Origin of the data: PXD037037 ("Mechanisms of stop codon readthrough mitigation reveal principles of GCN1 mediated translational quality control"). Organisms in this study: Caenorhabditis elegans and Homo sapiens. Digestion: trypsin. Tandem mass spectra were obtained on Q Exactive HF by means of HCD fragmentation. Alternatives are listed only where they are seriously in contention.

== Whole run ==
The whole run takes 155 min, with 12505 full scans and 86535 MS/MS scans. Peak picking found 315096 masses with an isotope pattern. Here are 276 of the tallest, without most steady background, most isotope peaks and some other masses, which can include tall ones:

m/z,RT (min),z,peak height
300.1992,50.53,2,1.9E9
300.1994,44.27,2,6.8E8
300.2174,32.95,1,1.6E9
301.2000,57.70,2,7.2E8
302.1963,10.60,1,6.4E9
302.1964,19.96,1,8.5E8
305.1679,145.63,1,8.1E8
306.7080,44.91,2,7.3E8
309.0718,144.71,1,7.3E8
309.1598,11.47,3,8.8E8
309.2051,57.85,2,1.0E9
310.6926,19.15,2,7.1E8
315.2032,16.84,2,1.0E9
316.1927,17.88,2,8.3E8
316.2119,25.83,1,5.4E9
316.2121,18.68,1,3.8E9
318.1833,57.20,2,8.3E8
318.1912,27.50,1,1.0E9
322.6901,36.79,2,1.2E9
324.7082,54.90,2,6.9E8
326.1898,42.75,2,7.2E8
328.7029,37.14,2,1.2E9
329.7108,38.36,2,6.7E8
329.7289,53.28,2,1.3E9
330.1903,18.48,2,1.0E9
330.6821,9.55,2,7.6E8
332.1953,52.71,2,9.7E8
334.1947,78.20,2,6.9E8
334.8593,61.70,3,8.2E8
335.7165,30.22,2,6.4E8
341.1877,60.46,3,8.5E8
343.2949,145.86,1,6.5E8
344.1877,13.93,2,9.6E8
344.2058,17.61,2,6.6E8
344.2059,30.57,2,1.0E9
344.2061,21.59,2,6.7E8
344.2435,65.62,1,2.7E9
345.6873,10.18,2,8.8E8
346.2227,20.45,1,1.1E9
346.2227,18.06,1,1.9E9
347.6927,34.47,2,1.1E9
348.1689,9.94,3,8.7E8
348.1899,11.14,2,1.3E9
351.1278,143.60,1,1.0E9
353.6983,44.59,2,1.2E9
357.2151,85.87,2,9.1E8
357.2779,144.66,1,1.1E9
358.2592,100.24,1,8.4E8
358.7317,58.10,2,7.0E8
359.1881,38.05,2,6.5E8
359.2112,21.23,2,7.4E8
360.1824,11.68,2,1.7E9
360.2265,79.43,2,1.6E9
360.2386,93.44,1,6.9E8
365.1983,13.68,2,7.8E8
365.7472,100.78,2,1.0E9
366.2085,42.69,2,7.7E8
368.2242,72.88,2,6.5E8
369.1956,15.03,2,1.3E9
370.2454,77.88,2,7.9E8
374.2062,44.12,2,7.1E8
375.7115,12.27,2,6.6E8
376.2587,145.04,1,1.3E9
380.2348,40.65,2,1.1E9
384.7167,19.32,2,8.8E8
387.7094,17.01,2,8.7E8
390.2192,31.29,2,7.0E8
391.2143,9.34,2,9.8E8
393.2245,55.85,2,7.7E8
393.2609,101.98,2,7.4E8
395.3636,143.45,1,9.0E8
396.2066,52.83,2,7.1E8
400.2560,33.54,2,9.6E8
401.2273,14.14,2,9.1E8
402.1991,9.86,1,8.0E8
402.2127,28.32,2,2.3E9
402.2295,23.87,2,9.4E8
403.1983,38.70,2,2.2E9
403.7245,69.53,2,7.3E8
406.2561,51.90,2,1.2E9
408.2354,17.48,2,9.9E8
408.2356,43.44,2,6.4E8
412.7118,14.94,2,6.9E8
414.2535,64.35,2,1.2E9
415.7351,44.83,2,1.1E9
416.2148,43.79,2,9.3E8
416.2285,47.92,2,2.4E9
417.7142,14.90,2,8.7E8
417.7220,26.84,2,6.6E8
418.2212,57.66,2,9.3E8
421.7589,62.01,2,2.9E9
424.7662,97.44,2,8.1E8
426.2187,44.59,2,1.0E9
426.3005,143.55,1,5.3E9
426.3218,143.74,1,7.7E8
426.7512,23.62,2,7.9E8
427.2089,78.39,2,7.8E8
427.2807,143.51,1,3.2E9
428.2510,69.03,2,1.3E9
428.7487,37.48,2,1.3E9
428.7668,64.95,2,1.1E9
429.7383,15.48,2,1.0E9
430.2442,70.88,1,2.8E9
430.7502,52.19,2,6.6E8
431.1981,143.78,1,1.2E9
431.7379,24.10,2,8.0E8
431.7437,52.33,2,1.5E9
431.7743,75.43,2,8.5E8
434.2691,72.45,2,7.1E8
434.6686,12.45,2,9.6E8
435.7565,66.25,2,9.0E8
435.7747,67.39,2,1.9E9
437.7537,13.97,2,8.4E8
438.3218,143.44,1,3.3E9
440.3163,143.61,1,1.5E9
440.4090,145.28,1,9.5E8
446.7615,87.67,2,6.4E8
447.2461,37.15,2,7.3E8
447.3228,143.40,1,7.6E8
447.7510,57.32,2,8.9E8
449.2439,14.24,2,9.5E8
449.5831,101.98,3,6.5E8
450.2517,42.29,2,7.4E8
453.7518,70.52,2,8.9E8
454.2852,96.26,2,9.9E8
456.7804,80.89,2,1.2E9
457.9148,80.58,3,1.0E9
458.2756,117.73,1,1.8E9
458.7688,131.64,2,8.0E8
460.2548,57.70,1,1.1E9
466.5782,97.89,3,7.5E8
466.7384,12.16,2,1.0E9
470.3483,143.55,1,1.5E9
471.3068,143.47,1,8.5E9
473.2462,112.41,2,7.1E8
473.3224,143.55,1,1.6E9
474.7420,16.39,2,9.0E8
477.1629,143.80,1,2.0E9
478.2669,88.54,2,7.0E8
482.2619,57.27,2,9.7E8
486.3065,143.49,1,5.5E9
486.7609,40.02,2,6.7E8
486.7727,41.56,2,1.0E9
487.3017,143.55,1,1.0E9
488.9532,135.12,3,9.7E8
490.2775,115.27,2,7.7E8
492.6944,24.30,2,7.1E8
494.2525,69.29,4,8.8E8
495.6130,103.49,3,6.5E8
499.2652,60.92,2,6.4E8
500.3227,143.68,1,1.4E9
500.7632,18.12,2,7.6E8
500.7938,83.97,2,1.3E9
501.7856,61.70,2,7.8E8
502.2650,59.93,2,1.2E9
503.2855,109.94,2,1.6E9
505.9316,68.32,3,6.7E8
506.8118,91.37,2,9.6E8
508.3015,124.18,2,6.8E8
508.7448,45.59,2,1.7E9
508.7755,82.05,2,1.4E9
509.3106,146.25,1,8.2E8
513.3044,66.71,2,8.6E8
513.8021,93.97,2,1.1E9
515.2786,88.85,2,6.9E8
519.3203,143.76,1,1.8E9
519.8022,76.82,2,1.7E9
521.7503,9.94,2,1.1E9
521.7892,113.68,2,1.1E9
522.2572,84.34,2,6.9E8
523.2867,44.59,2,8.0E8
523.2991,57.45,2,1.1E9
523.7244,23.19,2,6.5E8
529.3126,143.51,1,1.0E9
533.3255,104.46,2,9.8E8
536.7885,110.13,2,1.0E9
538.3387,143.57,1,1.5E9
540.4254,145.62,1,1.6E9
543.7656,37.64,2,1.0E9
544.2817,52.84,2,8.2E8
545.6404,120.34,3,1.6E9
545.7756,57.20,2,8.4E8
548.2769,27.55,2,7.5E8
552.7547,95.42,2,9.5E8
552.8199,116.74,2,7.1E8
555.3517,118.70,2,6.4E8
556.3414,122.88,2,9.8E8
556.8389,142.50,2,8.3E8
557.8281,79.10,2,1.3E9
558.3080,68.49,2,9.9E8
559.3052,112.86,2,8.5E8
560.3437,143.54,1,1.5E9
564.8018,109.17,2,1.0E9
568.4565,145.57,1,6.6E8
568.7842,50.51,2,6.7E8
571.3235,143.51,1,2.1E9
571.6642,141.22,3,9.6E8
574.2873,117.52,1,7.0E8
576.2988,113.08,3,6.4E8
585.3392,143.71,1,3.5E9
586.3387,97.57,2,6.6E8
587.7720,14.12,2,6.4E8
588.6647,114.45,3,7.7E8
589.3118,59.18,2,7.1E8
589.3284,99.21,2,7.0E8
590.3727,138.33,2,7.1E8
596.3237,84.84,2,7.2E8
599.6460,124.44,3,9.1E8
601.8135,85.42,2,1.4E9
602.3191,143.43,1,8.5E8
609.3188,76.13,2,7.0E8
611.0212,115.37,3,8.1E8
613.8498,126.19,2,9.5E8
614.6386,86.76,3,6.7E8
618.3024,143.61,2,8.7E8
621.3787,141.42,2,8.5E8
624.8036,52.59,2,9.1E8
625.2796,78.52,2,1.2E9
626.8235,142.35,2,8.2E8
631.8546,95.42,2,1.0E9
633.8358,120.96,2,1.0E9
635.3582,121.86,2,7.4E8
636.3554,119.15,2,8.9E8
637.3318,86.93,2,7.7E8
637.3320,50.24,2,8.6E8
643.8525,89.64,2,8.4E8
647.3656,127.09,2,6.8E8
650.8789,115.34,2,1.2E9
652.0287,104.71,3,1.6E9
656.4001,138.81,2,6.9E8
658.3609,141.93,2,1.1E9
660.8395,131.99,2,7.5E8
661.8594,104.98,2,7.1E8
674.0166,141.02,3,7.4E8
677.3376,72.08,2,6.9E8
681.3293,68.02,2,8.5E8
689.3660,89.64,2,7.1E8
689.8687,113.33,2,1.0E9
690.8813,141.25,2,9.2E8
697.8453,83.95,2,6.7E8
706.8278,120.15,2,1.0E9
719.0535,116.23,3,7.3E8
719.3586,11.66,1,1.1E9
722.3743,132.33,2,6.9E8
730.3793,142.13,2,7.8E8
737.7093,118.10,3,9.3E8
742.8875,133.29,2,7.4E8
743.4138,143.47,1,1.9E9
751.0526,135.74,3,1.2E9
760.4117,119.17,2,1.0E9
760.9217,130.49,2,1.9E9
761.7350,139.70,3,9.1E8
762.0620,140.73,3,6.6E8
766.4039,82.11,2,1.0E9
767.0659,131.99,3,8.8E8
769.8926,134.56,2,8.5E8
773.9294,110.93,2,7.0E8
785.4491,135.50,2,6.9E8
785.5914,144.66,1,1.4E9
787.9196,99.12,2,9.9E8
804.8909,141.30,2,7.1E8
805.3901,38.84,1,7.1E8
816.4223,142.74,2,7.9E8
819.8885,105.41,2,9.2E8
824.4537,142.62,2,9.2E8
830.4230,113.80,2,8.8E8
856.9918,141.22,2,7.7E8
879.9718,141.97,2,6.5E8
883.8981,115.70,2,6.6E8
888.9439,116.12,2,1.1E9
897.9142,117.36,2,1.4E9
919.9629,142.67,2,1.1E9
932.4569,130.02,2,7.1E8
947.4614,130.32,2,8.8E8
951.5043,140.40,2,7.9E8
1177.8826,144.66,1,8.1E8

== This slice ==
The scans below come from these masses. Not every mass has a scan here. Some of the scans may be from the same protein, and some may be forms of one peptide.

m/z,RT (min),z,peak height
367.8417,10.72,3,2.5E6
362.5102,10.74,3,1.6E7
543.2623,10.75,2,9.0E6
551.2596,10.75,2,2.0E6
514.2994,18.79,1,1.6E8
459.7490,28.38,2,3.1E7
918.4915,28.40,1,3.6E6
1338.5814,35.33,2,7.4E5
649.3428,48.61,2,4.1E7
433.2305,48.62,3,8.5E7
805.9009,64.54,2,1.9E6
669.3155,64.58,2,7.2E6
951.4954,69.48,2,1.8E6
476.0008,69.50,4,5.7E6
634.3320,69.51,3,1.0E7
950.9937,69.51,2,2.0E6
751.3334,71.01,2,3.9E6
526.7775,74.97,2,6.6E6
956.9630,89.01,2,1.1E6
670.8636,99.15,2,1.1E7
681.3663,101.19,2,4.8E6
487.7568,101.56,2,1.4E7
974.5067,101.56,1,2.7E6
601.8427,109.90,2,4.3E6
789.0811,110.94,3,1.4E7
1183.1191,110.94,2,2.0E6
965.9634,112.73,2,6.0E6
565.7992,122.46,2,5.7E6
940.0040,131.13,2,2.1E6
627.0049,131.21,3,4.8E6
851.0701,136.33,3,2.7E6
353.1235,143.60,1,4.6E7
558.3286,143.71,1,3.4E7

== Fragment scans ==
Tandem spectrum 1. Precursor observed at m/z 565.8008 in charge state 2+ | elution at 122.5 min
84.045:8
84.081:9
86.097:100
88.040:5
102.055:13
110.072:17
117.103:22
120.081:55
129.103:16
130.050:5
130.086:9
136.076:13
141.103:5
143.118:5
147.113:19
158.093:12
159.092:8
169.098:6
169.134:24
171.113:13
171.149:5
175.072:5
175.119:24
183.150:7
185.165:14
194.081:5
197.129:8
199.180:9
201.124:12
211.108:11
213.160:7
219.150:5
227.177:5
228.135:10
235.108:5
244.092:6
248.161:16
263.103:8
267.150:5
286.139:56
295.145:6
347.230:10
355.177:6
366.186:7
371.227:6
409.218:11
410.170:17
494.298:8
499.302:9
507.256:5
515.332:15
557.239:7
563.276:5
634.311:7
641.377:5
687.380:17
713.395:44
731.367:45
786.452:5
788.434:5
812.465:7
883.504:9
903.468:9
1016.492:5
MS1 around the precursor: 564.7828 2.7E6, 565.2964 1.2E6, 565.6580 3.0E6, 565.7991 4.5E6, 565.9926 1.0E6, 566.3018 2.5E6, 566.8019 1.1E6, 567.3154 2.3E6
Identified fragments: 147.11 y1+ +K, 248.16 y2+ +T, 347.23 y3+ +V, 494.30 y4+ +F, 788.43 y6+ +FF, 903.47 y7+ +D, 228.14 b2+ +VQ, 129.10 y1-H2O+, 130.09 y1-NH3+, 507.26 y8-H2O++, 211.11 b2-NH3+, 84.05 immonium Q-NH3, 84.08 immonium K-NH3, 88.04 immonium D, 120.08 immonium F
Proposed peptide: VQDFFFVTK
Match confidence: 99%
Source protein: Large neutral amino acids transporter small subunit 1 (aat-3, A0A0K3AVL7)
Looks chimeric with: RTGAIVDVPVGDGLLGR (3+, m/z 565.66): 175.12 y1+, 499.30 b5+, 515.33 y5+, 687.38 y7+, 713.40 b7+, 786.45 y8+, 812.47 b8+, 883.50 y9+

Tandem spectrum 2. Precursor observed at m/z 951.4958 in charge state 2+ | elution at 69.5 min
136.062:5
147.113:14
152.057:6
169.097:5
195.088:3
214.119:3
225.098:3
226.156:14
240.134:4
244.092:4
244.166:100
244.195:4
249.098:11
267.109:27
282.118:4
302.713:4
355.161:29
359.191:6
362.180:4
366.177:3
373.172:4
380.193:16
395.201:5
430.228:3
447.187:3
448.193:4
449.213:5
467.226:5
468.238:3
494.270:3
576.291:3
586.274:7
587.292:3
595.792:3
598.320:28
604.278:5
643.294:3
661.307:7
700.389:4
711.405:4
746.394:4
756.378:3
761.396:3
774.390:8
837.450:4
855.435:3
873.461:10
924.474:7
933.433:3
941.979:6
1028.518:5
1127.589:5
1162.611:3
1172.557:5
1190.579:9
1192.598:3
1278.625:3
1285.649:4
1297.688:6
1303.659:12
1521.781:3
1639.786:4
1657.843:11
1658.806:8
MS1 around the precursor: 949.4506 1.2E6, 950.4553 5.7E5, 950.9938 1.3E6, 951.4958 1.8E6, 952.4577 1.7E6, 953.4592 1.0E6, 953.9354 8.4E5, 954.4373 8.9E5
Identified fragments: 147.11 y1+ +K, 244.17 y2+ +P, 359.19 y3+ +D, 430.23 y4+ +A, 598.32 y6+ +PA, 711.41 y7+ +I, 1028.52 y10+ +STE, 1127.59 y11+ +V, 1297.69 y13+ +GI, 1521.78 y15+ +SH, 761.40 y15++, 267.11 b2+ +EH, 380.19 b3+ +I, 467.23 b4+ +S, 604.28 b5+ +H, 661.31 b6+ +G, 774.39 b7+ +I, 873.46 b8+ +V, 1190.58 b11+ +STE, 595.79 b11++, 1303.66 b12+ +I, 1657.84 b16+, 226.16 y2-H2O+, 924.47 y9-NH3+, 249.10 b2-H2O+, 362.18 b3-H2O+, 449.21 b4-H2O+, 586.27 b5-H2O+, 643.29 b6-H2O+, 756.38 b7-H2O+, 855.44 b8-H2O+, 1172.56 b11-H2O+, 1285.65 b12-H2O+, 1639.79 b16-H2O+, 576.29 a5+, 746.39 a7+, 941.98 precursor-H2O++, 169.10 int(PA), 195.09 int(HG), 225.10 int(SH), 240.13 int(PAA), 282.12 int(SHG), 355.16 int(PAAD), 395.20 int(ISHG)
Proposed peptide: EHISHGIVSTEIPAADPK isolated at M+1
Match confidence: 99%
Source protein: Transmembrane protein (CELE_Y37H2A.14, A5PEY0)

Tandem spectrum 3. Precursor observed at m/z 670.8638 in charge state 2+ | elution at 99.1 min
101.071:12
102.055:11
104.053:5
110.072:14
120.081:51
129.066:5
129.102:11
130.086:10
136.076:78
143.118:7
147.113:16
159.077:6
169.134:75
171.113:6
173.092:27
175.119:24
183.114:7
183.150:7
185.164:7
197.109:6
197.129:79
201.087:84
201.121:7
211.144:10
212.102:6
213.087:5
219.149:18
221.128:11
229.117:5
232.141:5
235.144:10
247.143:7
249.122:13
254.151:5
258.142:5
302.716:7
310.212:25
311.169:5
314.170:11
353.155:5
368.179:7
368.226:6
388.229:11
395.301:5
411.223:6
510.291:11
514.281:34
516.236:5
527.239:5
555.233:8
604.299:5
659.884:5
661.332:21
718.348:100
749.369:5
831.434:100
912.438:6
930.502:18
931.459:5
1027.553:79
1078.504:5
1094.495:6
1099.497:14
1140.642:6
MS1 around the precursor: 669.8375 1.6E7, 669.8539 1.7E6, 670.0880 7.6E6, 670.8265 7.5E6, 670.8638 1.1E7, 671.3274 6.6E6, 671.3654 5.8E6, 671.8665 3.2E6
Identified fragments: 175.12 y1+ +R, 232.14 y2+ +G, 388.23 y4+ +GV, 604.30 y6+ +SE, 661.33 y7+ +G, 718.35 y8+ +G, 831.43 y9+ +I, 930.50 y10+ +V, 1027.55 y11+ +P, 514.28 y11++, 1140.64 y12+ +L, 201.09 b2+ +AE, 314.17 b3+ +L, 411.22 b4+ +P, 510.29 b5+ +V, 173.09 a2+, 143.12 int(IG-CO), 169.13 int(PV-CO), 171.11 int(IG), 183.15 int(LP-CO), 197.13 int(PV), 211.14 int(LP), 310.21 int(LPV), 102.06 immonium E
Proposed peptide: AELPVIGGSEGVGR
Match confidence: 99%
Source protein: Enoyl-[acyl-carrier-protein] reductase, mitochondrial (Y48A6B.9, Q9XXC8)

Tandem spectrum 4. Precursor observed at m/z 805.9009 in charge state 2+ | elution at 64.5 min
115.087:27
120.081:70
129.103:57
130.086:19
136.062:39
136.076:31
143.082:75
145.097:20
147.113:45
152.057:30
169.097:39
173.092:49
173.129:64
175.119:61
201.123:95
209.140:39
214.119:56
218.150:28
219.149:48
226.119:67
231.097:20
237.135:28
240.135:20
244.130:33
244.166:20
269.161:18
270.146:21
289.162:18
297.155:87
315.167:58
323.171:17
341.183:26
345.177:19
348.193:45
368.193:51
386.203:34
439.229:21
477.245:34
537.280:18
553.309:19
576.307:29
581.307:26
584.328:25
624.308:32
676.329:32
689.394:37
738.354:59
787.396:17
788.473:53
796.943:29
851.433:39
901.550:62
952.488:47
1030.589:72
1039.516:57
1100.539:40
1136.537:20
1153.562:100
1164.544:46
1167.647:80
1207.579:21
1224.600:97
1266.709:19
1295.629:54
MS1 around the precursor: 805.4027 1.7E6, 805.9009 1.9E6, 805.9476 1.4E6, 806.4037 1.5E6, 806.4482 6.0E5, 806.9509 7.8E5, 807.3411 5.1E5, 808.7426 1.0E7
Identified fragments: 175.12 y1+ +R, 289.16 y2+ +N, 537.28 y4+ +TF, 624.31 y5+ +S, 738.35 y6+ +N, 851.43 y7+ +I, 952.49 y8+ +T, 1039.52 y9+ +S, 1153.56 y10+ +N, 1224.60 y11+ +A, 1295.63 y12+ +A, 143.08 b2+ +AA, 214.12 b3+ +A, 315.17 b4+ +T, 386.20 b5+ +A, 1136.54 y10-NH3+, 1207.58 y11-NH3+, 297.16 b4-H2O+, 368.19 b5-H2O+, 439.23 b6-H2O+, 115.09 a2+, 145.10 int(AT-CO), 173.09 int(AT), 226.12 int(AAT-H2O), 244.13 int(AAT), 120.08 immonium F
Proposed peptide: AAATAANSTINSTFNR isolated at M+1
Match confidence: 90%
Looks chimeric with: KTDVHEIVLVGGSTR (2+, m/z 805.95): 345.18 b3+, 477.25 y5+, 576.31 y6+, 581.31 b5+, 689.39 y7+, 901.55 y9+, 1030.59 y10+, 1167.65 y11+, 1266.71 y12+

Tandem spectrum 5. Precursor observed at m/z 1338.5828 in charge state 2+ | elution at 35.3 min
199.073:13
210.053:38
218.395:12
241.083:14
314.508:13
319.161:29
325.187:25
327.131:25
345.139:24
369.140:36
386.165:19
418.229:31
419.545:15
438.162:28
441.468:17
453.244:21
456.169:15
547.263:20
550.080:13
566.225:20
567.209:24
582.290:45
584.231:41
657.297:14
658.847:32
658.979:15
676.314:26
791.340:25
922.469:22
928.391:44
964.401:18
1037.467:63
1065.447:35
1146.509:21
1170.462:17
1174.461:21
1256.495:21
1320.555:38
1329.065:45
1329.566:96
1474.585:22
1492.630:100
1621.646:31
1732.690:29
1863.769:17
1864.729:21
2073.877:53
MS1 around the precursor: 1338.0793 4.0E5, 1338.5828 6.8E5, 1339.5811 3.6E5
Identified fragments: 319.16 y3+ +GDK, 418.23 y4+ +V, 547.26 y5+ +E, 676.31 y6+ +E, 791.34 y7+ +D, 928.39 y8+ +H, 1065.45 y9+ +H, 1492.63 y13+, 1621.65 y14+ +E, 1863.77 y16+ +NQ, 2073.88 y18+ +PL, 1037.47 y18++, 386.17 b3+ +QEQ, 1732.69 y15-NH3+, 241.08 b2-NH3+, 369.14 b3-NH3+, 456.17 b4-NH3+, 584.23 b5-H2O+, 1256.50 b22-NH3++, 1329.07 precursor-H2O++, 1329.57 precursor-NH3++, 325.19 int(PLN), 327.13 int(EQS-H2O), 345.14 int(EQS), 453.24 int(PLNQ), 582.29 int(PLNQE)
Proposed peptide: QEQSEPLNQEPSNEHHDEEVGDK isolated at M+1
Match confidence: 99%
Source protein: Large neutral amino acids transporter small subunit 1 (aat-3, A0A0K3AVL7)

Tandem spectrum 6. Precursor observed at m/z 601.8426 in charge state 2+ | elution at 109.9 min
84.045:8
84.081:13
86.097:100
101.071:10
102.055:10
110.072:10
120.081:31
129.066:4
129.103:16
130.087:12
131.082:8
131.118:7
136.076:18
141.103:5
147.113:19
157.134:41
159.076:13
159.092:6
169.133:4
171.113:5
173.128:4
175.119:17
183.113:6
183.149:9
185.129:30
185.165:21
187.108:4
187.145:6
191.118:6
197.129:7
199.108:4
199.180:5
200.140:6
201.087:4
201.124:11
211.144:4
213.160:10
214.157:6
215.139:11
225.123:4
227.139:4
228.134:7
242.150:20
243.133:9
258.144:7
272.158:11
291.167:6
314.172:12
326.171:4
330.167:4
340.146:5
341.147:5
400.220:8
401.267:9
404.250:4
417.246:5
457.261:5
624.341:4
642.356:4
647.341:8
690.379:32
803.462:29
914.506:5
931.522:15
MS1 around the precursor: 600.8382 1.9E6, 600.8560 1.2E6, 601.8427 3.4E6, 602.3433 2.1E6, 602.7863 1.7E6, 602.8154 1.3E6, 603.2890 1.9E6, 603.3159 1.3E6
Identified fragments: 175.12 y1+ +R, 417.25 y3+ +LE, 690.38 y6+ +SSV, 803.46 y7+ +I, 931.52 y8+ +Q, 159.08 b2+ +SA, 272.16 b3+ +L, 400.22 b4+ +Q, 457.26 y8-H2O++, 131.08 a2+, 84.05 immonium E-H2O, 86.10 immonium L/I, 101.07 immonium Q, 102.06 immonium E
Proposed peptide: SALQISSVLER
Match confidence: 99%
Source protein: Enoyl-[acyl-carrier-protein] reductase, mitochondrial (Y48A6B.9, Q9XXC8)

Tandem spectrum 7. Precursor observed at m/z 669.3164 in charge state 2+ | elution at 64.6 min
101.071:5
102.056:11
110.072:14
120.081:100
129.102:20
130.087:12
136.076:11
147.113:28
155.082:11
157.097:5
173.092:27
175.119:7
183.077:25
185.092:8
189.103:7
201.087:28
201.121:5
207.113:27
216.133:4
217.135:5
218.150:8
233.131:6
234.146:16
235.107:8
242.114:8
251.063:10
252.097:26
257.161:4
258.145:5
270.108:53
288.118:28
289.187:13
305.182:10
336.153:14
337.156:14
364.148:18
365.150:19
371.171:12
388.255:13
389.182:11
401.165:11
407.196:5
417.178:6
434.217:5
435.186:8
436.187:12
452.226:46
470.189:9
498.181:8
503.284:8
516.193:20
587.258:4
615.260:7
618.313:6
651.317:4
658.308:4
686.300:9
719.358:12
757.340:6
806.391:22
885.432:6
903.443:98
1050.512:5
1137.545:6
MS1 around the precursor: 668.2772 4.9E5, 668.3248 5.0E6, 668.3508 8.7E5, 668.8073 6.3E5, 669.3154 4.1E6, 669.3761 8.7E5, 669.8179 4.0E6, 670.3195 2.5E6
Identified fragments: 147.11 y1+ +K, 218.15 y2+ +A, 289.19 y3+ +A, 388.26 y4+ +V, 503.28 y5+ +D, 618.31 y6+ +D, 719.36 y7+ +T, 806.39 y8+ +S, 903.44 y9+ +P, 452.23 y9++, 1050.51 y10+ +F, 1137.55 y11+ +S, 201.09 b2+ +EA, 288.12 b3+ +S, 435.19 b4+ +F, 129.10 y1-H2O+, 130.09 y1-NH3+, 201.12 y2-NH3+, 885.43 y9-H2O+, 183.08 b2-H2O+, 270.11 b3-H2O+, 417.18 b4-H2O+, 102.06 a1+, 173.09 a2+, 407.20 a4+, 157.10 int(PS-CO), 185.09 int(PS), 207.11 int(SF-CO), 235.11 int(SF), 401.17 int(PSTD), 516.19 int(PSTDD), 615.26 int(PSTDDV), 120.08 immonium F
Proposed peptide: EASFPSTDDVAAK
Match confidence: 99%
Source protein: Succinate dehydrogenase [ubiquinone] iron-sulfur subunit, mitochondrial (sdhb-1, Q09545)

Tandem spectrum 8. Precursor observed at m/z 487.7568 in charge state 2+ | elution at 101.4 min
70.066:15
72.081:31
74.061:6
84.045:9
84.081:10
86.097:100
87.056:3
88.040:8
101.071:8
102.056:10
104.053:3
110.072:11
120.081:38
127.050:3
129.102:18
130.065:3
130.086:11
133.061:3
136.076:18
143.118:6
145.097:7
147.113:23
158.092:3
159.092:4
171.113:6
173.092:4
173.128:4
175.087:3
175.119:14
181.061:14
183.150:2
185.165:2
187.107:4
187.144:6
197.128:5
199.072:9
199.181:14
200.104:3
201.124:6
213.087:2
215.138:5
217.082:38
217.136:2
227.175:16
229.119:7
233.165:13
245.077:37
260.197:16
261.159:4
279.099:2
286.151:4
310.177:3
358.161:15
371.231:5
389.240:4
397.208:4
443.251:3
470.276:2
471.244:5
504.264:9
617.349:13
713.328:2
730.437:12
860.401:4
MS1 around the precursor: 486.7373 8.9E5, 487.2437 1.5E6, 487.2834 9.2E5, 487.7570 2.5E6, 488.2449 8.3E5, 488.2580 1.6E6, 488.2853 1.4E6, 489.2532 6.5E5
Identified fragments: 147.11 y1+ +K, 260.20 y2+ +L, 389.24 y3+ +E, 504.26 y4+ +D, 617.35 y5+ +L, 730.44 y6+ +L, 245.08 b2+ +DE, 358.16 b3+ +L, 471.24 b4+ +L, 129.10 y1-H2O+, 130.09 y1-NH3+, 371.23 y3-H2O+, 88.04 a1+, 217.08 a2+, 443.25 a4+, 199.18 int(LL-CO), 201.12 int(LD-CO), 227.18 int(LL), 229.12 int(LD), 84.05 immonium E-H2O, 84.08 immonium K-NH3, 86.10 immonium L/I, 102.06 immonium E
Proposed peptide: DELLDELK
Match confidence: 99%
Source protein: Dynein regulatory complex subunit 4 (CELE_Y18D10A.11, Q9XW20)

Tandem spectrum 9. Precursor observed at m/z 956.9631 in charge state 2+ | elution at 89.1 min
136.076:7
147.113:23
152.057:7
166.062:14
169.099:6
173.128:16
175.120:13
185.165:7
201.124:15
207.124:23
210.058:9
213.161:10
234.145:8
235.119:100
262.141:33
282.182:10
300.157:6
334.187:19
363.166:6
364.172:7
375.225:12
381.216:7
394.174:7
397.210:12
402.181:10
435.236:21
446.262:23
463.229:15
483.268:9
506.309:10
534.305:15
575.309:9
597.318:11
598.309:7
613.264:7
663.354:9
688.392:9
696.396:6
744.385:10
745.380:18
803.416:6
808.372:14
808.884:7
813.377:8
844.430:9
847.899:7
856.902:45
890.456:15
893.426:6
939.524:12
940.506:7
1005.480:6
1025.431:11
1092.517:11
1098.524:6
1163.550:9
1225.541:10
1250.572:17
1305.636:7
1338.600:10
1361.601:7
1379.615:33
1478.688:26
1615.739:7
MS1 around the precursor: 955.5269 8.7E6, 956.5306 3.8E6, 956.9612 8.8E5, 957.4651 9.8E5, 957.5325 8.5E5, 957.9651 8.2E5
Identified fragments: 147.11 y1+ +K, 262.14 y2+ +D, 375.23 y3+ +I, 446.26 y4+ +A, 575.31 y5+ +E, 688.39 y6+ +L, 803.42 y7+ +D, 890.46 y8+ +S, 1005.48 y9+ +D, 1092.52 y10+ +S, 1163.55 y11+ +A, 1250.57 y12+ +S, 1379.62 y13+ +E, 1478.69 y14+ +V, 1615.74 y15+ +H, 808.37 y15++, 856.90 y16++ +P, 201.12 b2+ +SL, 435.24 b4+ +PH, 534.31 b5+ +V, 663.35 b6+ +E, 1225.54 b12+, 613.26 b12++, 1338.60 b13+ +L, 1361.60 y13-H2O+, 847.90 y16-H2O++, 173.13 a2+, 506.31 a5+, 207.12 int(PH-CO), 235.12 int(PH), 300.16 int(AID), 334.19 int(PHV), 463.23 int(PHVE)
Proposed peptide: SLPHVESASDSDLEAIDK
Match confidence: 99%
Source protein: Gamma tubulin complex component protein N-terminal domain-containing protein (gip-1, Q8ITY3)

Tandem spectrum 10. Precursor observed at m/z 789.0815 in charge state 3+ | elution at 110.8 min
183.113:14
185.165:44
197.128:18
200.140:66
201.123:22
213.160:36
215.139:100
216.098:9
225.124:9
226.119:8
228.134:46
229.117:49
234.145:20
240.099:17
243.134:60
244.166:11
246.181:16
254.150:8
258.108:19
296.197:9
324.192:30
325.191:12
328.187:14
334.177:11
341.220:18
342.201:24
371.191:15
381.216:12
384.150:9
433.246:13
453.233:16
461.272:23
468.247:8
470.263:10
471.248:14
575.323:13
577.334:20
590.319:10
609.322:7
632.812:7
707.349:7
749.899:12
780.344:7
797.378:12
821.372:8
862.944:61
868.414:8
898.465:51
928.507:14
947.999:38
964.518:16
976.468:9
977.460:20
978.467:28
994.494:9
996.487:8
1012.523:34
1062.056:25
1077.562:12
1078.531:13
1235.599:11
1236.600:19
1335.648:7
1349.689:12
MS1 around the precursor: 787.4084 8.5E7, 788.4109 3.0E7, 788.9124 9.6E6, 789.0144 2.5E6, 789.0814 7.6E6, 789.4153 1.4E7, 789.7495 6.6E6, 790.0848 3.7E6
Identified fragments: 246.18 y2+ +VK, 461.27 y4+ +SQ, 590.32 y5+ +E, 928.51 y8+ +PQL, 749.90 y13++, 862.94 y15++ +PE, 898.47 y16++ +A, 948.00 y17++ +V, 1012.52 y18++ +E, 1062.06 y19++ +V, 243.13 b2+ +EI, 342.20 b3+ +V, 471.25 b4+ +E, 996.49 b18++, 225.12 b2-H2O+, 324.19 b3-H2O+, 453.23 b4-H2O+, 215.14 a2+, 185.17 int(IV-CO), 200.14 int(QV-CO), 201.12 int(VE-CO), 213.16 int(IV), 216.10 int(SQ), 226.12 int(PQ), 228.13 int(QV), 229.12 int(VE), 328.19 int(VEV), 371.19 int(QLE), 468.25 int(PQLE)
Proposed peptide: EIVEVAPEVRDEAPQLESQVK
Match confidence: 99%
Source protein: Transmembrane protein (CELE_Y37H2A.14, A5PEY0)

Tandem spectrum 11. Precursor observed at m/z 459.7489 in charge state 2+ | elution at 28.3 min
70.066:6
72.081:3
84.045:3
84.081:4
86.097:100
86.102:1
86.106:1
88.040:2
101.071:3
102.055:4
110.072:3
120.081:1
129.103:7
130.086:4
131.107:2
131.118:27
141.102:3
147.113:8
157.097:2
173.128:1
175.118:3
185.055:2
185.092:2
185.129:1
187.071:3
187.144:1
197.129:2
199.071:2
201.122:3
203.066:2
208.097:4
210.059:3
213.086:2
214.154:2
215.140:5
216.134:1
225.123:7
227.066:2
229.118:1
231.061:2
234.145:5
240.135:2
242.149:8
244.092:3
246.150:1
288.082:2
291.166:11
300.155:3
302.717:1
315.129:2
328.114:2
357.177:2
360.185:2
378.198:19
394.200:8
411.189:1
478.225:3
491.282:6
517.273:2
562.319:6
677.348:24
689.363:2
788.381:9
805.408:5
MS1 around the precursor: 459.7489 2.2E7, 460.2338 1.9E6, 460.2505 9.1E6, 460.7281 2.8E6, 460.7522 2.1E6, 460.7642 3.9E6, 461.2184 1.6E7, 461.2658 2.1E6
Identified fragments: 147.11 y1+ +K, 234.15 y2+ +S, 291.17 y3+ +G, 378.20 y4+ +S, 491.28 y5+ +L, 562.32 y6+ +A, 677.35 y7+ +D, 805.41 y8+ +Q, 242.15 b2+ +LQ, 357.18 b3+ +D, 129.10 y1-H2O+, 130.09 y1-NH3+, 216.13 y2-H2O+, 360.19 y4-H2O+, 788.38 y8-NH3+, 394.20 y8-H2O++, 225.12 b2-NH3+, 411.19 b4-NH3+, 214.15 a2+, 173.13 int(LS-CO), 185.13 int(AL), 187.07 int(DA), 201.12 int(LS), 244.09 int(QD), 300.16 int(DAL), 315.13 int(QDA), 84.05 immonium Q-NH3, 84.08 immonium K-NH3, 86.10 immonium L/I, 88.04 immonium D, 101.07 immonium Q
Proposed peptide: LQDALSGSK
Match confidence: 99%
Source protein: Serine palmitoyltransferase 1 (sptl-1, P91079)

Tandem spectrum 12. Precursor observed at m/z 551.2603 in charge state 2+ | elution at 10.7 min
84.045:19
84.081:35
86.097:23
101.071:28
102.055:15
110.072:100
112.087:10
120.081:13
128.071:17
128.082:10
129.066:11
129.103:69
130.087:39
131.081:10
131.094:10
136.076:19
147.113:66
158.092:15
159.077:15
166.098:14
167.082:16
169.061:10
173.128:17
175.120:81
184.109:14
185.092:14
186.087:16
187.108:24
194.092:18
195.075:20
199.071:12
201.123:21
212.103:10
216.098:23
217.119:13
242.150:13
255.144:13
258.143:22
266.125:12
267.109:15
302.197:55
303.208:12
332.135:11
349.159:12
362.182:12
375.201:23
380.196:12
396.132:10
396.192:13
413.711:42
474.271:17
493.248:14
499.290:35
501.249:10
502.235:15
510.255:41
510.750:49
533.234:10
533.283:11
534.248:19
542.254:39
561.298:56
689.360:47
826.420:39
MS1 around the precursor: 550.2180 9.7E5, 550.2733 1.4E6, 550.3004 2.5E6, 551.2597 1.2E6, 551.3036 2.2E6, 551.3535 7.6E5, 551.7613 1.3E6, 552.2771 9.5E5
Identified fragments: 175.12 y1+ +R, 375.20 y3+ +AE, 474.27 y4+ +V, 561.30 y5+ +S, 689.36 y6+ +Q, 826.42 y7+ +H, 413.71 y7++, 158.09 y1-NH3+, 212.10 b2-CH4SO+, 396.13 b3-NH3+, 101.07 a1+, 542.25 precursor-H2O++, 84.05 immonium E-H2O, 102.06 immonium E, 110.07 immonium H, 112.09 immonium R-NH3
Proposed peptide: QM[Oxidation]HQSVAER
Match confidence: 99%
Source protein: Succinate dehydrogenase [ubiquinone] iron-sulfur subunit, mitochondrial (sdhb-1, Q09545)

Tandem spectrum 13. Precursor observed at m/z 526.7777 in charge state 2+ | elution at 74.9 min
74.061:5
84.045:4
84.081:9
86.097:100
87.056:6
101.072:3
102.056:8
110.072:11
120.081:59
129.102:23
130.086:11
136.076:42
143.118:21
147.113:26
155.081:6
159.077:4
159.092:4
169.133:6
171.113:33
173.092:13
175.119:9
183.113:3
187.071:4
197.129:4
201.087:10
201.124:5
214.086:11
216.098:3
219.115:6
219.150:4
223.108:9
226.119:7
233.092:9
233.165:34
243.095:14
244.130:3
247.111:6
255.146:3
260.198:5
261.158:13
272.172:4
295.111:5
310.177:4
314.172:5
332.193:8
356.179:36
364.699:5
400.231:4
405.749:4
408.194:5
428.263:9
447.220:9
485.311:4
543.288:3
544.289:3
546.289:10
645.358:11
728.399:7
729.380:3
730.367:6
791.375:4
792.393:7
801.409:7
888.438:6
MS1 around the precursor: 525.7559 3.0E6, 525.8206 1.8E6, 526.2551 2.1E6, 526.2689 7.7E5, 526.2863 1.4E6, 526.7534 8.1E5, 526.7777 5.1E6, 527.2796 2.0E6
Identified fragments: 147.11 y1+ +K, 332.19 y3+ +AN, 447.22 y4+ +D, 546.29 y5+ +V, 645.36 y6+ +V, 261.16 b2+ +LF, 408.19 b3+ +M[Oxidation], 792.39 b7+, 129.10 y1-H2O+, 130.09 y1-NH3+, 244.13 y2-NH3+, 728.40 y7-CH4SO+, 233.17 a2+, 159.08 int(DA-CO), 187.07 int(DA), 219.12 int(M[Oxidation]V-CO), 247.11 int(M[Oxidation]V), 295.11 int(FM[Oxidation]), 314.17 int(VVD), 84.08 immonium K-NH3, 86.10 immonium L/I, 87.06 immonium N, 120.08 immonium F
Proposed peptide: LFM[Oxidation]VVDANK
Match confidence: 99%
Source protein: Large neutral amino acids transporter small subunit 1 (aat-3, A0A0K3AVL7)

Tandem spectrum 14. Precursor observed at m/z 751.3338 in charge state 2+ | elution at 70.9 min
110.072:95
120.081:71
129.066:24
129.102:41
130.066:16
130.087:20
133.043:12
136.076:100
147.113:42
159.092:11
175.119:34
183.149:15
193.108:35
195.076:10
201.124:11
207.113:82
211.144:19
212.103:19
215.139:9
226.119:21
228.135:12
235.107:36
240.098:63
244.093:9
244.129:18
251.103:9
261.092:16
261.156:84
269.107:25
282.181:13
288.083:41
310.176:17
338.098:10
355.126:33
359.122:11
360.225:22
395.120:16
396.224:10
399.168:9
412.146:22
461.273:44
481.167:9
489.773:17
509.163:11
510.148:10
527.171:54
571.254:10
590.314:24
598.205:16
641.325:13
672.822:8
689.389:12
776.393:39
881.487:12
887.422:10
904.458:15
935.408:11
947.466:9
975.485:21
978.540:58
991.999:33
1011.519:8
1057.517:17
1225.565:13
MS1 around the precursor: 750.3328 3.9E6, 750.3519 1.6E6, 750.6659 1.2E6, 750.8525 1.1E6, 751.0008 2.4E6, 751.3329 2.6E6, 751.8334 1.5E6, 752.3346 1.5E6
Identified fragments: 147.11 y1+ +K, 261.16 y2+ +N, 360.23 y3+ +V, 461.27 y4+ +T, 590.31 y5+ +E, 776.39 y6+ +W, 904.46 y7+ +Q, 975.49 y8+ +A, 240.10 b2+ +[Gln->pyro-Glu]-QQ, 355.13 b3+ +D, 412.15 b4+ +G, 527.17 b5+ +D, 598.21 b6+ +A, 129.10 y1-H2O+, 130.09 y1-NH3+, 244.13 y2-NH3+, 887.42 y7-NH3+, 338.10 b3-NH3+, 395.12 b4-NH3+, 509.16 b5-H2O+, 510.15 b5-NH3+, 212.10 a2+, 244.09 int(GDA), 288.08 int(DGD), 359.12 int(DGDA), 159.09 immonium W
Proposed peptide: [Gln->pyro-Glu]-QQDGDAQWETVNK
Match confidence: 99%
Source protein: Clathrin light chain (clic-1, P90961)

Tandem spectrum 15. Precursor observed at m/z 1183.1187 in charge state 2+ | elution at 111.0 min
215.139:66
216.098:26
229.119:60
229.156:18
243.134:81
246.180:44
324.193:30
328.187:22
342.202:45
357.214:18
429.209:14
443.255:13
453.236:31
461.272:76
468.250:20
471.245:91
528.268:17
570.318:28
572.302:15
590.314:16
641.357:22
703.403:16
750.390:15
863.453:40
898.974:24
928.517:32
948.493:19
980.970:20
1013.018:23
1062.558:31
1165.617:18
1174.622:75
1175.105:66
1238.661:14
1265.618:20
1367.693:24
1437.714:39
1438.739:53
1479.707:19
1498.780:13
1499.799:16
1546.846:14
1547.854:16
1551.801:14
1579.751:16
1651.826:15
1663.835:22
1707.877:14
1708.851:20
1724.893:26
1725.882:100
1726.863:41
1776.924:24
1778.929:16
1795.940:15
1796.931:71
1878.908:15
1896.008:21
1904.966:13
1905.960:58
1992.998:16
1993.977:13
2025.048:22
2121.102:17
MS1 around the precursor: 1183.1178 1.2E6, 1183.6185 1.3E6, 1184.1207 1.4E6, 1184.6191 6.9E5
The same neutral mass as scan 10, at another charge and at about the same time. The peaks in common include that scan's b2+, b3+, b4+, y2+, y4+, y5+ and y8+.
Identified fragments: 246.18 y2+ +VK, 461.27 y4+ +SQ, 590.31 y5+ +E, 703.40 y6+ +L, 928.52 y8+ +PQ, 1498.78 y13+, 1724.89 y15+ +PE, 1795.94 y16+ +A, 243.13 b2+ +EI, 342.20 b3+ +V, 471.25 b4+ +E, 570.32 b5+ +V, 641.36 b6+ +A, 1437.71 b13+, 1904.97 b17+, 229.16 y2-NH3+, 357.21 y3-NH3+, 443.26 y4-H2O+, 572.30 y5-H2O+, 1707.88 y15-NH3+, 324.19 b3-H2O+, 453.24 b4-H2O+, 948.49 b9-H2O+, 215.14 a2+, 1174.62 precursor-NH3++, 216.10 int(SQ), 229.12 int(VE), 328.19 int(VEV)
Proposed peptide: EIVEVAPEVRDEAPQLESQVK
Match confidence: 99%
Source protein: Transmembrane protein (CELE_Y37H2A.14, A5PEY0)

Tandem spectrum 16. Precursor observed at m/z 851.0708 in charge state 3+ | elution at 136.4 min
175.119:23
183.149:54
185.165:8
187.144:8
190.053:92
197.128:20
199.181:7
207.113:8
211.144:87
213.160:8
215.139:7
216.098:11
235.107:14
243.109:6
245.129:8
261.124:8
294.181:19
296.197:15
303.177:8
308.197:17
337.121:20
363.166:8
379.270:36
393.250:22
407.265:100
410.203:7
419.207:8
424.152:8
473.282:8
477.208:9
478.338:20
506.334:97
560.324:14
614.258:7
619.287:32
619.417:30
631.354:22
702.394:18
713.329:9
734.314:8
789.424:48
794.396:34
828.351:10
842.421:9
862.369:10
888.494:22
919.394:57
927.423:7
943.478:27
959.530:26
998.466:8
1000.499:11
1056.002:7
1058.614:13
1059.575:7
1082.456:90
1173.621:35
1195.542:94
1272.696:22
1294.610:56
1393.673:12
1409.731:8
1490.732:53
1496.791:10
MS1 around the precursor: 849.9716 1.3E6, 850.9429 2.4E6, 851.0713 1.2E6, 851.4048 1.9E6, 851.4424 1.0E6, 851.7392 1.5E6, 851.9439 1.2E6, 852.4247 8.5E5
Identified fragments: 175.12 y1+ +R, 473.28 y4+ +ANL, 560.32 y5+ +S, 631.35 y6+ +A, 702.39 y7+ +A, 789.42 y8+ +S, 888.49 y9+ +V, 959.53 y10+ +A, 1058.61 y11+ +V, 1173.62 y12+ +D, 1272.70 y13+ +V, 1409.73 y14+ +H, 1496.79 y15+ +S, 943.48 y18++ +PYE, 1000.50 y19++ +N, 190.05 b1+ +[Acetyl]-M[Oxidation], 337.12 b2+ +F, 424.15 b3+ +S, 1056.00 y20-NH3++, 363.17 int(FSQ), 477.21 int(FSQN), 614.26 int(PYESH), 713.33 int(PYESHV)
Proposed peptide: [Acetyl]-M[Oxidation]FSQNPYESHVDVAVSAASANLR
Match confidence: 99%
Source protein: VPS37 C-terminal domain-containing protein (vps-37, O44158)

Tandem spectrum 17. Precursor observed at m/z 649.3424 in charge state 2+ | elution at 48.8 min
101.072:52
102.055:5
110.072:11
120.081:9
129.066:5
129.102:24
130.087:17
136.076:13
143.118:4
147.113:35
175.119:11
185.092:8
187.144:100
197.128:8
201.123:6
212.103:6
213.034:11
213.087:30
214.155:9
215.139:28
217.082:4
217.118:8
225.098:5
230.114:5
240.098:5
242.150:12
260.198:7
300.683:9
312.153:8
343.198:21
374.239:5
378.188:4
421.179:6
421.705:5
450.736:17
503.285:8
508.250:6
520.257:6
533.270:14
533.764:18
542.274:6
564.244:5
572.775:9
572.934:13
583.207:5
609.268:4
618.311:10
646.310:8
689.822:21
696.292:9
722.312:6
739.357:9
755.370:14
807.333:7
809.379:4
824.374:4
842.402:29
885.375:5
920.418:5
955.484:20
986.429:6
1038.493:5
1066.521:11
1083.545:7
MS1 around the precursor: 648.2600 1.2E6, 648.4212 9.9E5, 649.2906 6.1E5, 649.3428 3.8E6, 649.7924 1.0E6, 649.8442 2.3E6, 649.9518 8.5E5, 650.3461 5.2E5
Identified fragments: 147.11 y1+ +K, 260.20 y2+ +L, 374.24 y3+ +N, 503.29 y4+ +E, 618.31 y5+ +D, 755.37 y6+ +H, 378.19 y6++, 842.40 y7+ +S, 421.71 y7++, 955.48 y8+ +L, 1083.55 y9+ +Q, 542.27 y9++, 215.14 b2+ +TL, 343.20 b3+ +Q, 1038.49 b9+, 129.10 y1-H2O+, 130.09 y1-NH3+, 1066.52 y9-NH3+, 533.27 y9-H2O++, 533.76 y9-NH3++, 197.13 b2-H2O+, 187.14 a2+, 201.12 int(LS), 214.16 int(LQ-CO), 225.10 int(SH), 242.15 int(LQ), 101.07 immonium Q, 102.06 immonium E, 110.07 immonium H
Proposed peptide: TLQLSHDENLK
Match confidence: 99%
Source protein: Clathrin light chain (clic-1, P90961)

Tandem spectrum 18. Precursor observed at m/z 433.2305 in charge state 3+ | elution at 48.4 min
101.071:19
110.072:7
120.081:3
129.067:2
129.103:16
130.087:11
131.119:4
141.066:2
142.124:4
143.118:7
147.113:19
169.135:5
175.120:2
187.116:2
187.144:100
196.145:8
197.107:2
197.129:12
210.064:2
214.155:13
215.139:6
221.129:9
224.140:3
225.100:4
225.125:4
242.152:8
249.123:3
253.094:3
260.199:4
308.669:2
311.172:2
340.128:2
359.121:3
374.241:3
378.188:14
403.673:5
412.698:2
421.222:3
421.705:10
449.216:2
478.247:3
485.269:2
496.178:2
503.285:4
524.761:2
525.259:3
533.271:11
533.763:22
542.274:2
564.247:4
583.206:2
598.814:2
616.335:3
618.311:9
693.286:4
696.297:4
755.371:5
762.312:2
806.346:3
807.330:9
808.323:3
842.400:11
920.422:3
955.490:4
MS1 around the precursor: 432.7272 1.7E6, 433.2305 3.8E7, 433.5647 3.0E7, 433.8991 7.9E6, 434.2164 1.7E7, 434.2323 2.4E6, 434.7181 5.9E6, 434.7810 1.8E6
The same neutral mass as scan 17, in a different charge state and at about the same time. Shared peaks include that scan's y4+, y5+, y6+, y6++, y7+, y7++, y8+ and y9++.
Identified fragments: 147.11 y1+ +K, 260.20 y2+ +L, 374.24 y3+ +N, 503.29 y4+ +E, 618.31 y5+ +D, 755.37 y6+ +H, 378.19 y6++, 842.40 y7+ +S, 421.71 y7++, 955.49 y8+ +L, 478.25 y8++, 542.27 y9++ +Q, 598.81 y10++ +L, 215.14 b2+ +TL, 129.10 y1-H2O+, 130.09 y1-NH3+, 485.27 y4-H2O+, 412.70 y7-H2O++, 533.27 y9-H2O++, 533.76 y9-NH3++, 197.13 b2-H2O+, 187.14 a2+, 214.16 int(LQ-CO), 225.10 int(SH), 242.15 int(LQ), 253.09 int(HD), 340.13 int(SHD), 359.12 int(DEN), 496.18 int(HDEN), 101.07 immonium Q, 110.07 immonium H
Proposed peptide: TLQLSHDENLK
Match confidence: 99%
Source protein: Clathrin light chain (clic-1, P90961)

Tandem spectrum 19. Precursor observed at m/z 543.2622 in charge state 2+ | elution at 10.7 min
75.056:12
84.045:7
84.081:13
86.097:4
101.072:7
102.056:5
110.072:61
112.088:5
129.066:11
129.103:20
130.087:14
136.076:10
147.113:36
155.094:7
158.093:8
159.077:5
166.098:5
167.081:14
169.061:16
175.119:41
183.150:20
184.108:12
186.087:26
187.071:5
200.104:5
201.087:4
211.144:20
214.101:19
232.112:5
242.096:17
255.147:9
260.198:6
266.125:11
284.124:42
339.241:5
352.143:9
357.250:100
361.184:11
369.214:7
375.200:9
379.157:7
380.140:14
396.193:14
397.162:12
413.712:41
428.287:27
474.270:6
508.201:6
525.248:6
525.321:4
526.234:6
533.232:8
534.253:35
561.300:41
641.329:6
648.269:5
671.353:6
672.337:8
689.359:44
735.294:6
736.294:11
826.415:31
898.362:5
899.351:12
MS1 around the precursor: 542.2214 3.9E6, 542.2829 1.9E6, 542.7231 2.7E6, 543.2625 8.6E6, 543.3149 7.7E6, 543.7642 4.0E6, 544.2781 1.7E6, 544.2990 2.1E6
Relative to scan 12, this peptide measures about 16.00 Da lighter. Recurring here: that scan's y1+, y3+, y4+, y5+, y6+, y7+ and y7++.
Identified fragments: 175.12 y1+ +R, 375.20 y3+ +AE, 474.27 y4+ +V, 561.30 y5+ +S, 689.36 y6+ +Q, 826.42 y7+ +H, 413.71 y7++, 397.16 b3+ +QMH, 158.09 y1-NH3+, 671.35 y6-H2O+, 672.34 y6-NH3+, 242.10 b2-H2O+, 379.16 b3-H2O+, 380.14 b3-NH3+, 508.20 b4-NH3+, 101.07 a1+, 232.11 a2+, 534.25 precursor-H2O++, 84.05 immonium E-H2O, 102.06 immonium E, 110.07 immonium H, 112.09 immonium R-NH3
Proposed peptide: QMHQSVAER
Match confidence: 99%
Source protein: Succinate dehydrogenase [ubiquinone] iron-sulfur subunit, mitochondrial (sdhb-1, Q09545)

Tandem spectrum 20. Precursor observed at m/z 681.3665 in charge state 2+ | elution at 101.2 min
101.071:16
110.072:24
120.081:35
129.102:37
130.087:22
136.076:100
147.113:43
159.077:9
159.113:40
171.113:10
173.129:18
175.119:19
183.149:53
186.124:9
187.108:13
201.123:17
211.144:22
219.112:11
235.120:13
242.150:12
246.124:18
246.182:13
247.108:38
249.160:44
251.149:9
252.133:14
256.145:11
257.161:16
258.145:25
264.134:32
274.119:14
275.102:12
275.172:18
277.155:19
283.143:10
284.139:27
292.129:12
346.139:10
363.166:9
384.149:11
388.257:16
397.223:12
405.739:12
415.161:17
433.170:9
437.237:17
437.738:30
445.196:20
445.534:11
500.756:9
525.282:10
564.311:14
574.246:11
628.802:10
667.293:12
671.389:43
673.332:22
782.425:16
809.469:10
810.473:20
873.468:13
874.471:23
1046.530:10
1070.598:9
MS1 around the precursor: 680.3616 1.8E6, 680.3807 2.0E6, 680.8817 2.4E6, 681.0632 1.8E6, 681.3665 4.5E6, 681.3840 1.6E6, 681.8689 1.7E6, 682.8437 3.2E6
Identified fragments: 147.11 y1+ +K, 275.17 y2+ +Q, 388.26 y3+ +I, 671.39 y5+ +PW, 1070.60 y9+, 292.13 b2+ +QY, 363.17 b3+ +A, 129.10 y1-H2O+, 130.09 y1-NH3+, 257.16 y2-H2O+, 258.15 y2-NH3+, 782.43 y6-NH3+, 274.12 b2-H2O+, 275.10 b2-NH3+, 346.14 b3-NH3+, 433.17 b4-NH3+, 673.33 b6-H2O+, 101.07 a1+, 264.13 a2+, 397.22 int(PWI), 525.28 int(IQPW), 136.08 immonium Y
Proposed peptide: QYASIQPWIQK
Match confidence: 99%
Source protein: Succinate dehydrogenase [ubiquinone] iron-sulfur subunit, mitochondrial (sdhb-1, Q09545)

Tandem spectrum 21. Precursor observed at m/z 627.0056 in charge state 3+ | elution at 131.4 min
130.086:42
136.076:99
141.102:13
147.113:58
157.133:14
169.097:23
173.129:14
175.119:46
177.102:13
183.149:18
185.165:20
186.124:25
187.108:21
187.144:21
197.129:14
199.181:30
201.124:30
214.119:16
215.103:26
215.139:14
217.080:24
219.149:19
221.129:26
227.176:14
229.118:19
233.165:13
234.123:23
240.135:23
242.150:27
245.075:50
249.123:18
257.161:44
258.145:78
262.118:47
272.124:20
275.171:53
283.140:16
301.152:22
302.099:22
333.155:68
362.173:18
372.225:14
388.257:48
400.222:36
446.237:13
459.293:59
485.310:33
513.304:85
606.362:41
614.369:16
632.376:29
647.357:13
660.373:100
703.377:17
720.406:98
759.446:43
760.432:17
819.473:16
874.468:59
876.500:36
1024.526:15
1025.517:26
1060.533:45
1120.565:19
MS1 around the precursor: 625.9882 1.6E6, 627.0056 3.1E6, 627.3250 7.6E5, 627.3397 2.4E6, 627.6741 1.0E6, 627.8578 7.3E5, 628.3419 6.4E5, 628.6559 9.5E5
Identified fragments: 147.11 y1+ +K, 275.17 y2+ +Q, 388.26 y3+ +I, 459.29 y4+ +A, 606.36 y5+ +F, 720.41 y6+ +N, 819.47 y7+ +V, 876.50 y8+ +G, 1120.57 y10+ +DE, 186.12 b2+ +KG, 301.15 b3+ +D, 400.22 b4+ +V, 513.30 b5+ +I, 660.37 b6+ +F, 759.45 b7+ +V, 874.47 b8+ +D, 1060.53 b10+ +EG, 130.09 y1-NH3+, 257.16 y2-H2O+, 258.15 y2-NH3+, 703.38 y6-NH3+, 169.10 b2-NH3+, 283.14 b3-H2O+, 372.23 a4+, 485.31 a5+, 632.38 a6+, 187.11 int(DV-CO), 214.12 int(VN), 215.10 int(DV), 217.08 int(DE-CO), 234.12 int(NF-CO), 242.15 int(IQ), 245.08 int(DE), 262.12 int(NF), 272.12 int(GDV), 302.10 int(DEG), 333.16 int(NFA), 362.17 int(FVD), 446.24 int(NFAI)
Proposed peptide: KGDVIFVDEGVNFAIQK
Match confidence: 99%
Source protein: Serine palmitoyltransferase 1 (sptl-1, P91079)

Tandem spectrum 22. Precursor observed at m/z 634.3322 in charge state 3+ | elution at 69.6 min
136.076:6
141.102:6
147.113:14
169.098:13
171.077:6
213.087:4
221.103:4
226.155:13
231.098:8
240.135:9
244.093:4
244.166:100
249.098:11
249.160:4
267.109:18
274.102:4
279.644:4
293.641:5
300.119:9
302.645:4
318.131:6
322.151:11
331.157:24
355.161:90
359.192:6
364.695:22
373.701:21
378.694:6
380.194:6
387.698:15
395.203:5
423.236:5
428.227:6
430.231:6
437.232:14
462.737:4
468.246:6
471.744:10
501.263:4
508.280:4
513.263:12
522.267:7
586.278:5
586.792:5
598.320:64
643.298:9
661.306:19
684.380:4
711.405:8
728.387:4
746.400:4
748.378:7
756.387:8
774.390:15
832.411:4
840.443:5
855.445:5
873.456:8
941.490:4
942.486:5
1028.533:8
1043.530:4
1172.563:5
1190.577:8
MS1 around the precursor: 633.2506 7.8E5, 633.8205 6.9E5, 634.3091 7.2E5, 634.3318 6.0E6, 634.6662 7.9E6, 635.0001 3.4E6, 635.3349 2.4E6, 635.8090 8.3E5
Identified fragments: 147.11 y1+ +K, 244.17 y2+ +P, 359.19 y3+ +D, 430.23 y4+ +A, 501.26 y5+ +A, 598.32 y6+ +P, 711.41 y7+ +I, 840.44 y8+ +E, 941.49 y9+ +T, 1028.53 y10+ +S, 267.11 b2+ +EH, 380.19 b3+ +I, 302.65 b5++ +SH, 661.31 b6+ +G, 331.16 b6++, 774.39 b7+ +I, 387.70 b7++, 873.46 b8+ +V, 437.23 b8++, 1190.58 b11+ +STE, 226.16 y2-H2O+, 462.74 y9-NH3++, 249.10 b2-H2O+, 586.28 b5-H2O+, 293.64 b5-H2O++, 643.30 b6-H2O+, 322.15 b6-H2O++, 756.39 b7-H2O+, 378.69 b7-H2O++, 855.45 b8-H2O+, 428.23 b8-H2O++, 942.49 b9-H2O+, 471.74 b9-H2O++, 1043.53 b10-H2O+, 522.27 b10-H2O++, 1172.56 b11-H2O+, 586.79 b11-H2O++, 141.10 int(PA-CO), 169.10 int(PA), 213.09 int(DP), 231.10 int(TE), 240.14 int(PAA), 300.12 int(STE-H2O), 318.13 int(STE), 355.16 int(PAAD), 395.20 int(ISHG)
Proposed peptide: EHISHGIVSTEIPAADPK
Match confidence: 99%
Source protein: Transmembrane protein (CELE_Y37H2A.14, A5PEY0)

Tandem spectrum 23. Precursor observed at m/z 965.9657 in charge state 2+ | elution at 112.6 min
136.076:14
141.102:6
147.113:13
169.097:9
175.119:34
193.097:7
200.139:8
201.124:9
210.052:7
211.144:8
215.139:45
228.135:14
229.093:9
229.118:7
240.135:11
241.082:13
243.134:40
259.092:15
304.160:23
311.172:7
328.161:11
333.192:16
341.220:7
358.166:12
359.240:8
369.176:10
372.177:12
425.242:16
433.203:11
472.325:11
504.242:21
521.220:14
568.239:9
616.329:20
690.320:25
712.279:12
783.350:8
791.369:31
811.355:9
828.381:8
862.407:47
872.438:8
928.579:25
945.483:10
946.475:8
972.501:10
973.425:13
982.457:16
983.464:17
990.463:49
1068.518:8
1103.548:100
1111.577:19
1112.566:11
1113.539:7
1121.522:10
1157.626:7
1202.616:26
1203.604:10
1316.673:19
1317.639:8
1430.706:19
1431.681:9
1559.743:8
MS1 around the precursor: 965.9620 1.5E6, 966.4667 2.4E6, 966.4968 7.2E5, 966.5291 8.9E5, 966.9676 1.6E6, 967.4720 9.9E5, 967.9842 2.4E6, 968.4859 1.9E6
Identified fragments: 175.12 y1+ +R, 304.16 y2+ +E, 433.20 y3+ +E, 504.24 y4+ +A, 690.32 y5+ +W, 791.37 y6+ +T, 862.41 y7+ +A, 990.46 y8+ +Q, 1103.55 y9+ +L, 1202.62 y10+ +V, 1430.71 y12+ +NN, 1559.74 y13+ +E, 243.13 b2+ +LE, 372.18 b3+ +E, 828.38 b7+, 712.28 b6-NH3+, 811.36 b7-NH3+, 215.14 a2+, 229.09 int(NN), 241.08 int(EE-H2O), 259.09 int(EE), 328.16 int(NNV), 341.22 int(VLQ)
Proposed peptide: LEEENNVLQATWAEER
Match confidence: 99%
Source protein: Dynein regulatory complex subunit 4 (CELE_Y18D10A.11, Q9XW20)

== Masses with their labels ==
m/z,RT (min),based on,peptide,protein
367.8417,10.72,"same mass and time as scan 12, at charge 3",QM[Oxidation]HQSVAER,sdhb-1
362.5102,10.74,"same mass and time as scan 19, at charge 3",QMHQSVAER,sdhb-1
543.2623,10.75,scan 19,QMHQSVAER,sdhb-1
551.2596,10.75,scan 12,QM[Oxidation]HQSVAER,sdhb-1
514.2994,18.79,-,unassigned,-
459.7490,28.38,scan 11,LQDALSGSK,sptl-1
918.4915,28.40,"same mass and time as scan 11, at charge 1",LQDALSGSK,sptl-1
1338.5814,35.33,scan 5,QEQSEPLNQEPSNEHHDEEVGDK isolated at M+1,aat-3
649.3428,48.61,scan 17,TLQLSHDENLK,clic-1
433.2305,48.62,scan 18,TLQLSHDENLK,clic-1
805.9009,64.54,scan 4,AAATAANSTINSTFNR isolated at M+1,-
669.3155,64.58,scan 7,EASFPSTDDVAAK,sdhb-1
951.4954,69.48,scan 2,EHISHGIVSTEIPAADPK isolated at M+1,Transmembrane protein (A5PEY0)
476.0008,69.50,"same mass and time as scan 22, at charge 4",EHISHGIVSTEIPAADPK,Transmembrane protein (A5PEY0)
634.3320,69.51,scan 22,EHISHGIVSTEIPAADPK,Transmembrane protein (A5PEY0)
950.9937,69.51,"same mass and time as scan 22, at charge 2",EHISHGIVSTEIPAADPK,Transmembrane protein (A5PEY0)
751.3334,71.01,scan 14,[Gln->pyro-Glu]-QQDGDAQWETVNK,clic-1
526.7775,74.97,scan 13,LFM[Oxidation]VVDANK,aat-3
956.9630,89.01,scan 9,SLPHVESASDSDLEAIDK,gip-1
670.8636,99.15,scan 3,AELPVIGGSEGVGR,Y48A6B.9
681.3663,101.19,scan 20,QYASIQPWIQK,sdhb-1
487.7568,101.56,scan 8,DELLDELK,Dynein regulatory complex subunit 4 (Q9XW20)
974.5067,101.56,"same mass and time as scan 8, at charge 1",DELLDELK,Dynein regulatory complex subunit 4 (Q9XW20)
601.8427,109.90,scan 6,SALQISSVLER,Y48A6B.9
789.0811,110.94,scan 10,EIVEVAPEVRDEAPQLESQVK,Transmembrane protein (A5PEY0)
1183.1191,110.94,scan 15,EIVEVAPEVRDEAPQLESQVK,Transmembrane protein (A5PEY0)
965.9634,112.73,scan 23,LEEENNVLQATWAEER,Dynein regulatory complex subunit 4 (Q9XW20)
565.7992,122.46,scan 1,VQDFFFVTK,aat-3
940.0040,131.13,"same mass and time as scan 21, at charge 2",KGDVIFVDEGVNFAIQK,sptl-1
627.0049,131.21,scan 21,KGDVIFVDEGVNFAIQK,sptl-1
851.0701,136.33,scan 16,[Acetyl]-M[Oxidation]FSQNPYESHVDVAVSAASANLR,vps-37
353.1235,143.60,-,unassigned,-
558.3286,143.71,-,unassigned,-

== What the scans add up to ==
- Scans 1, 5 and 13: 3 peptides of Large neutral amino acids transporter small subunit 1 (aat-3, A0A0K3AVL7). These scans cover residues 40-62, 214-222 and 519-527 of its 529 residues.
- Scans 2, 10, 15 and 22: 2 peptides of Transmembrane protein (CELE_Y37H2A.14, A5PEY0). These scans cover residues 61-78 and 103-123 of its 181 residues.
- Scans 3 and 6: 2 peptides of Enoyl-[acyl-carrier-protein] reductase, mitochondrial (Y48A6B.9, Q9XXC8). These scans cover residues 63-76 and 232-242 of its 346 residues.
- Scans 7, 12, 19 and 20: 3 peptides of Succinate dehydrogenase [ubiquinone] iron-sulfur subunit, mitochondrial (sdhb-1, Q09545). These scans cover residues 33-45, 163-173 and 183-191 of its 298 residues.
- Scans 8 and 23: 2 peptides of Dynein regulatory complex subunit 4 (CELE_Y18D10A.11, Q9XW20). These scans cover residues 14-21 and 146-161 of its 248 residues.
- Scans 11 and 21: 2 peptides of Serine palmitoyltransferase 1 (sptl-1, P91079). These scans cover residues 169-185 and 365-373 of its 458 residues.
- Scans 14, 17 and 18: 2 peptides of Clathrin light chain (clic-1, P90961). These scans cover residues 164-174 and 186-198 of its 226 residues.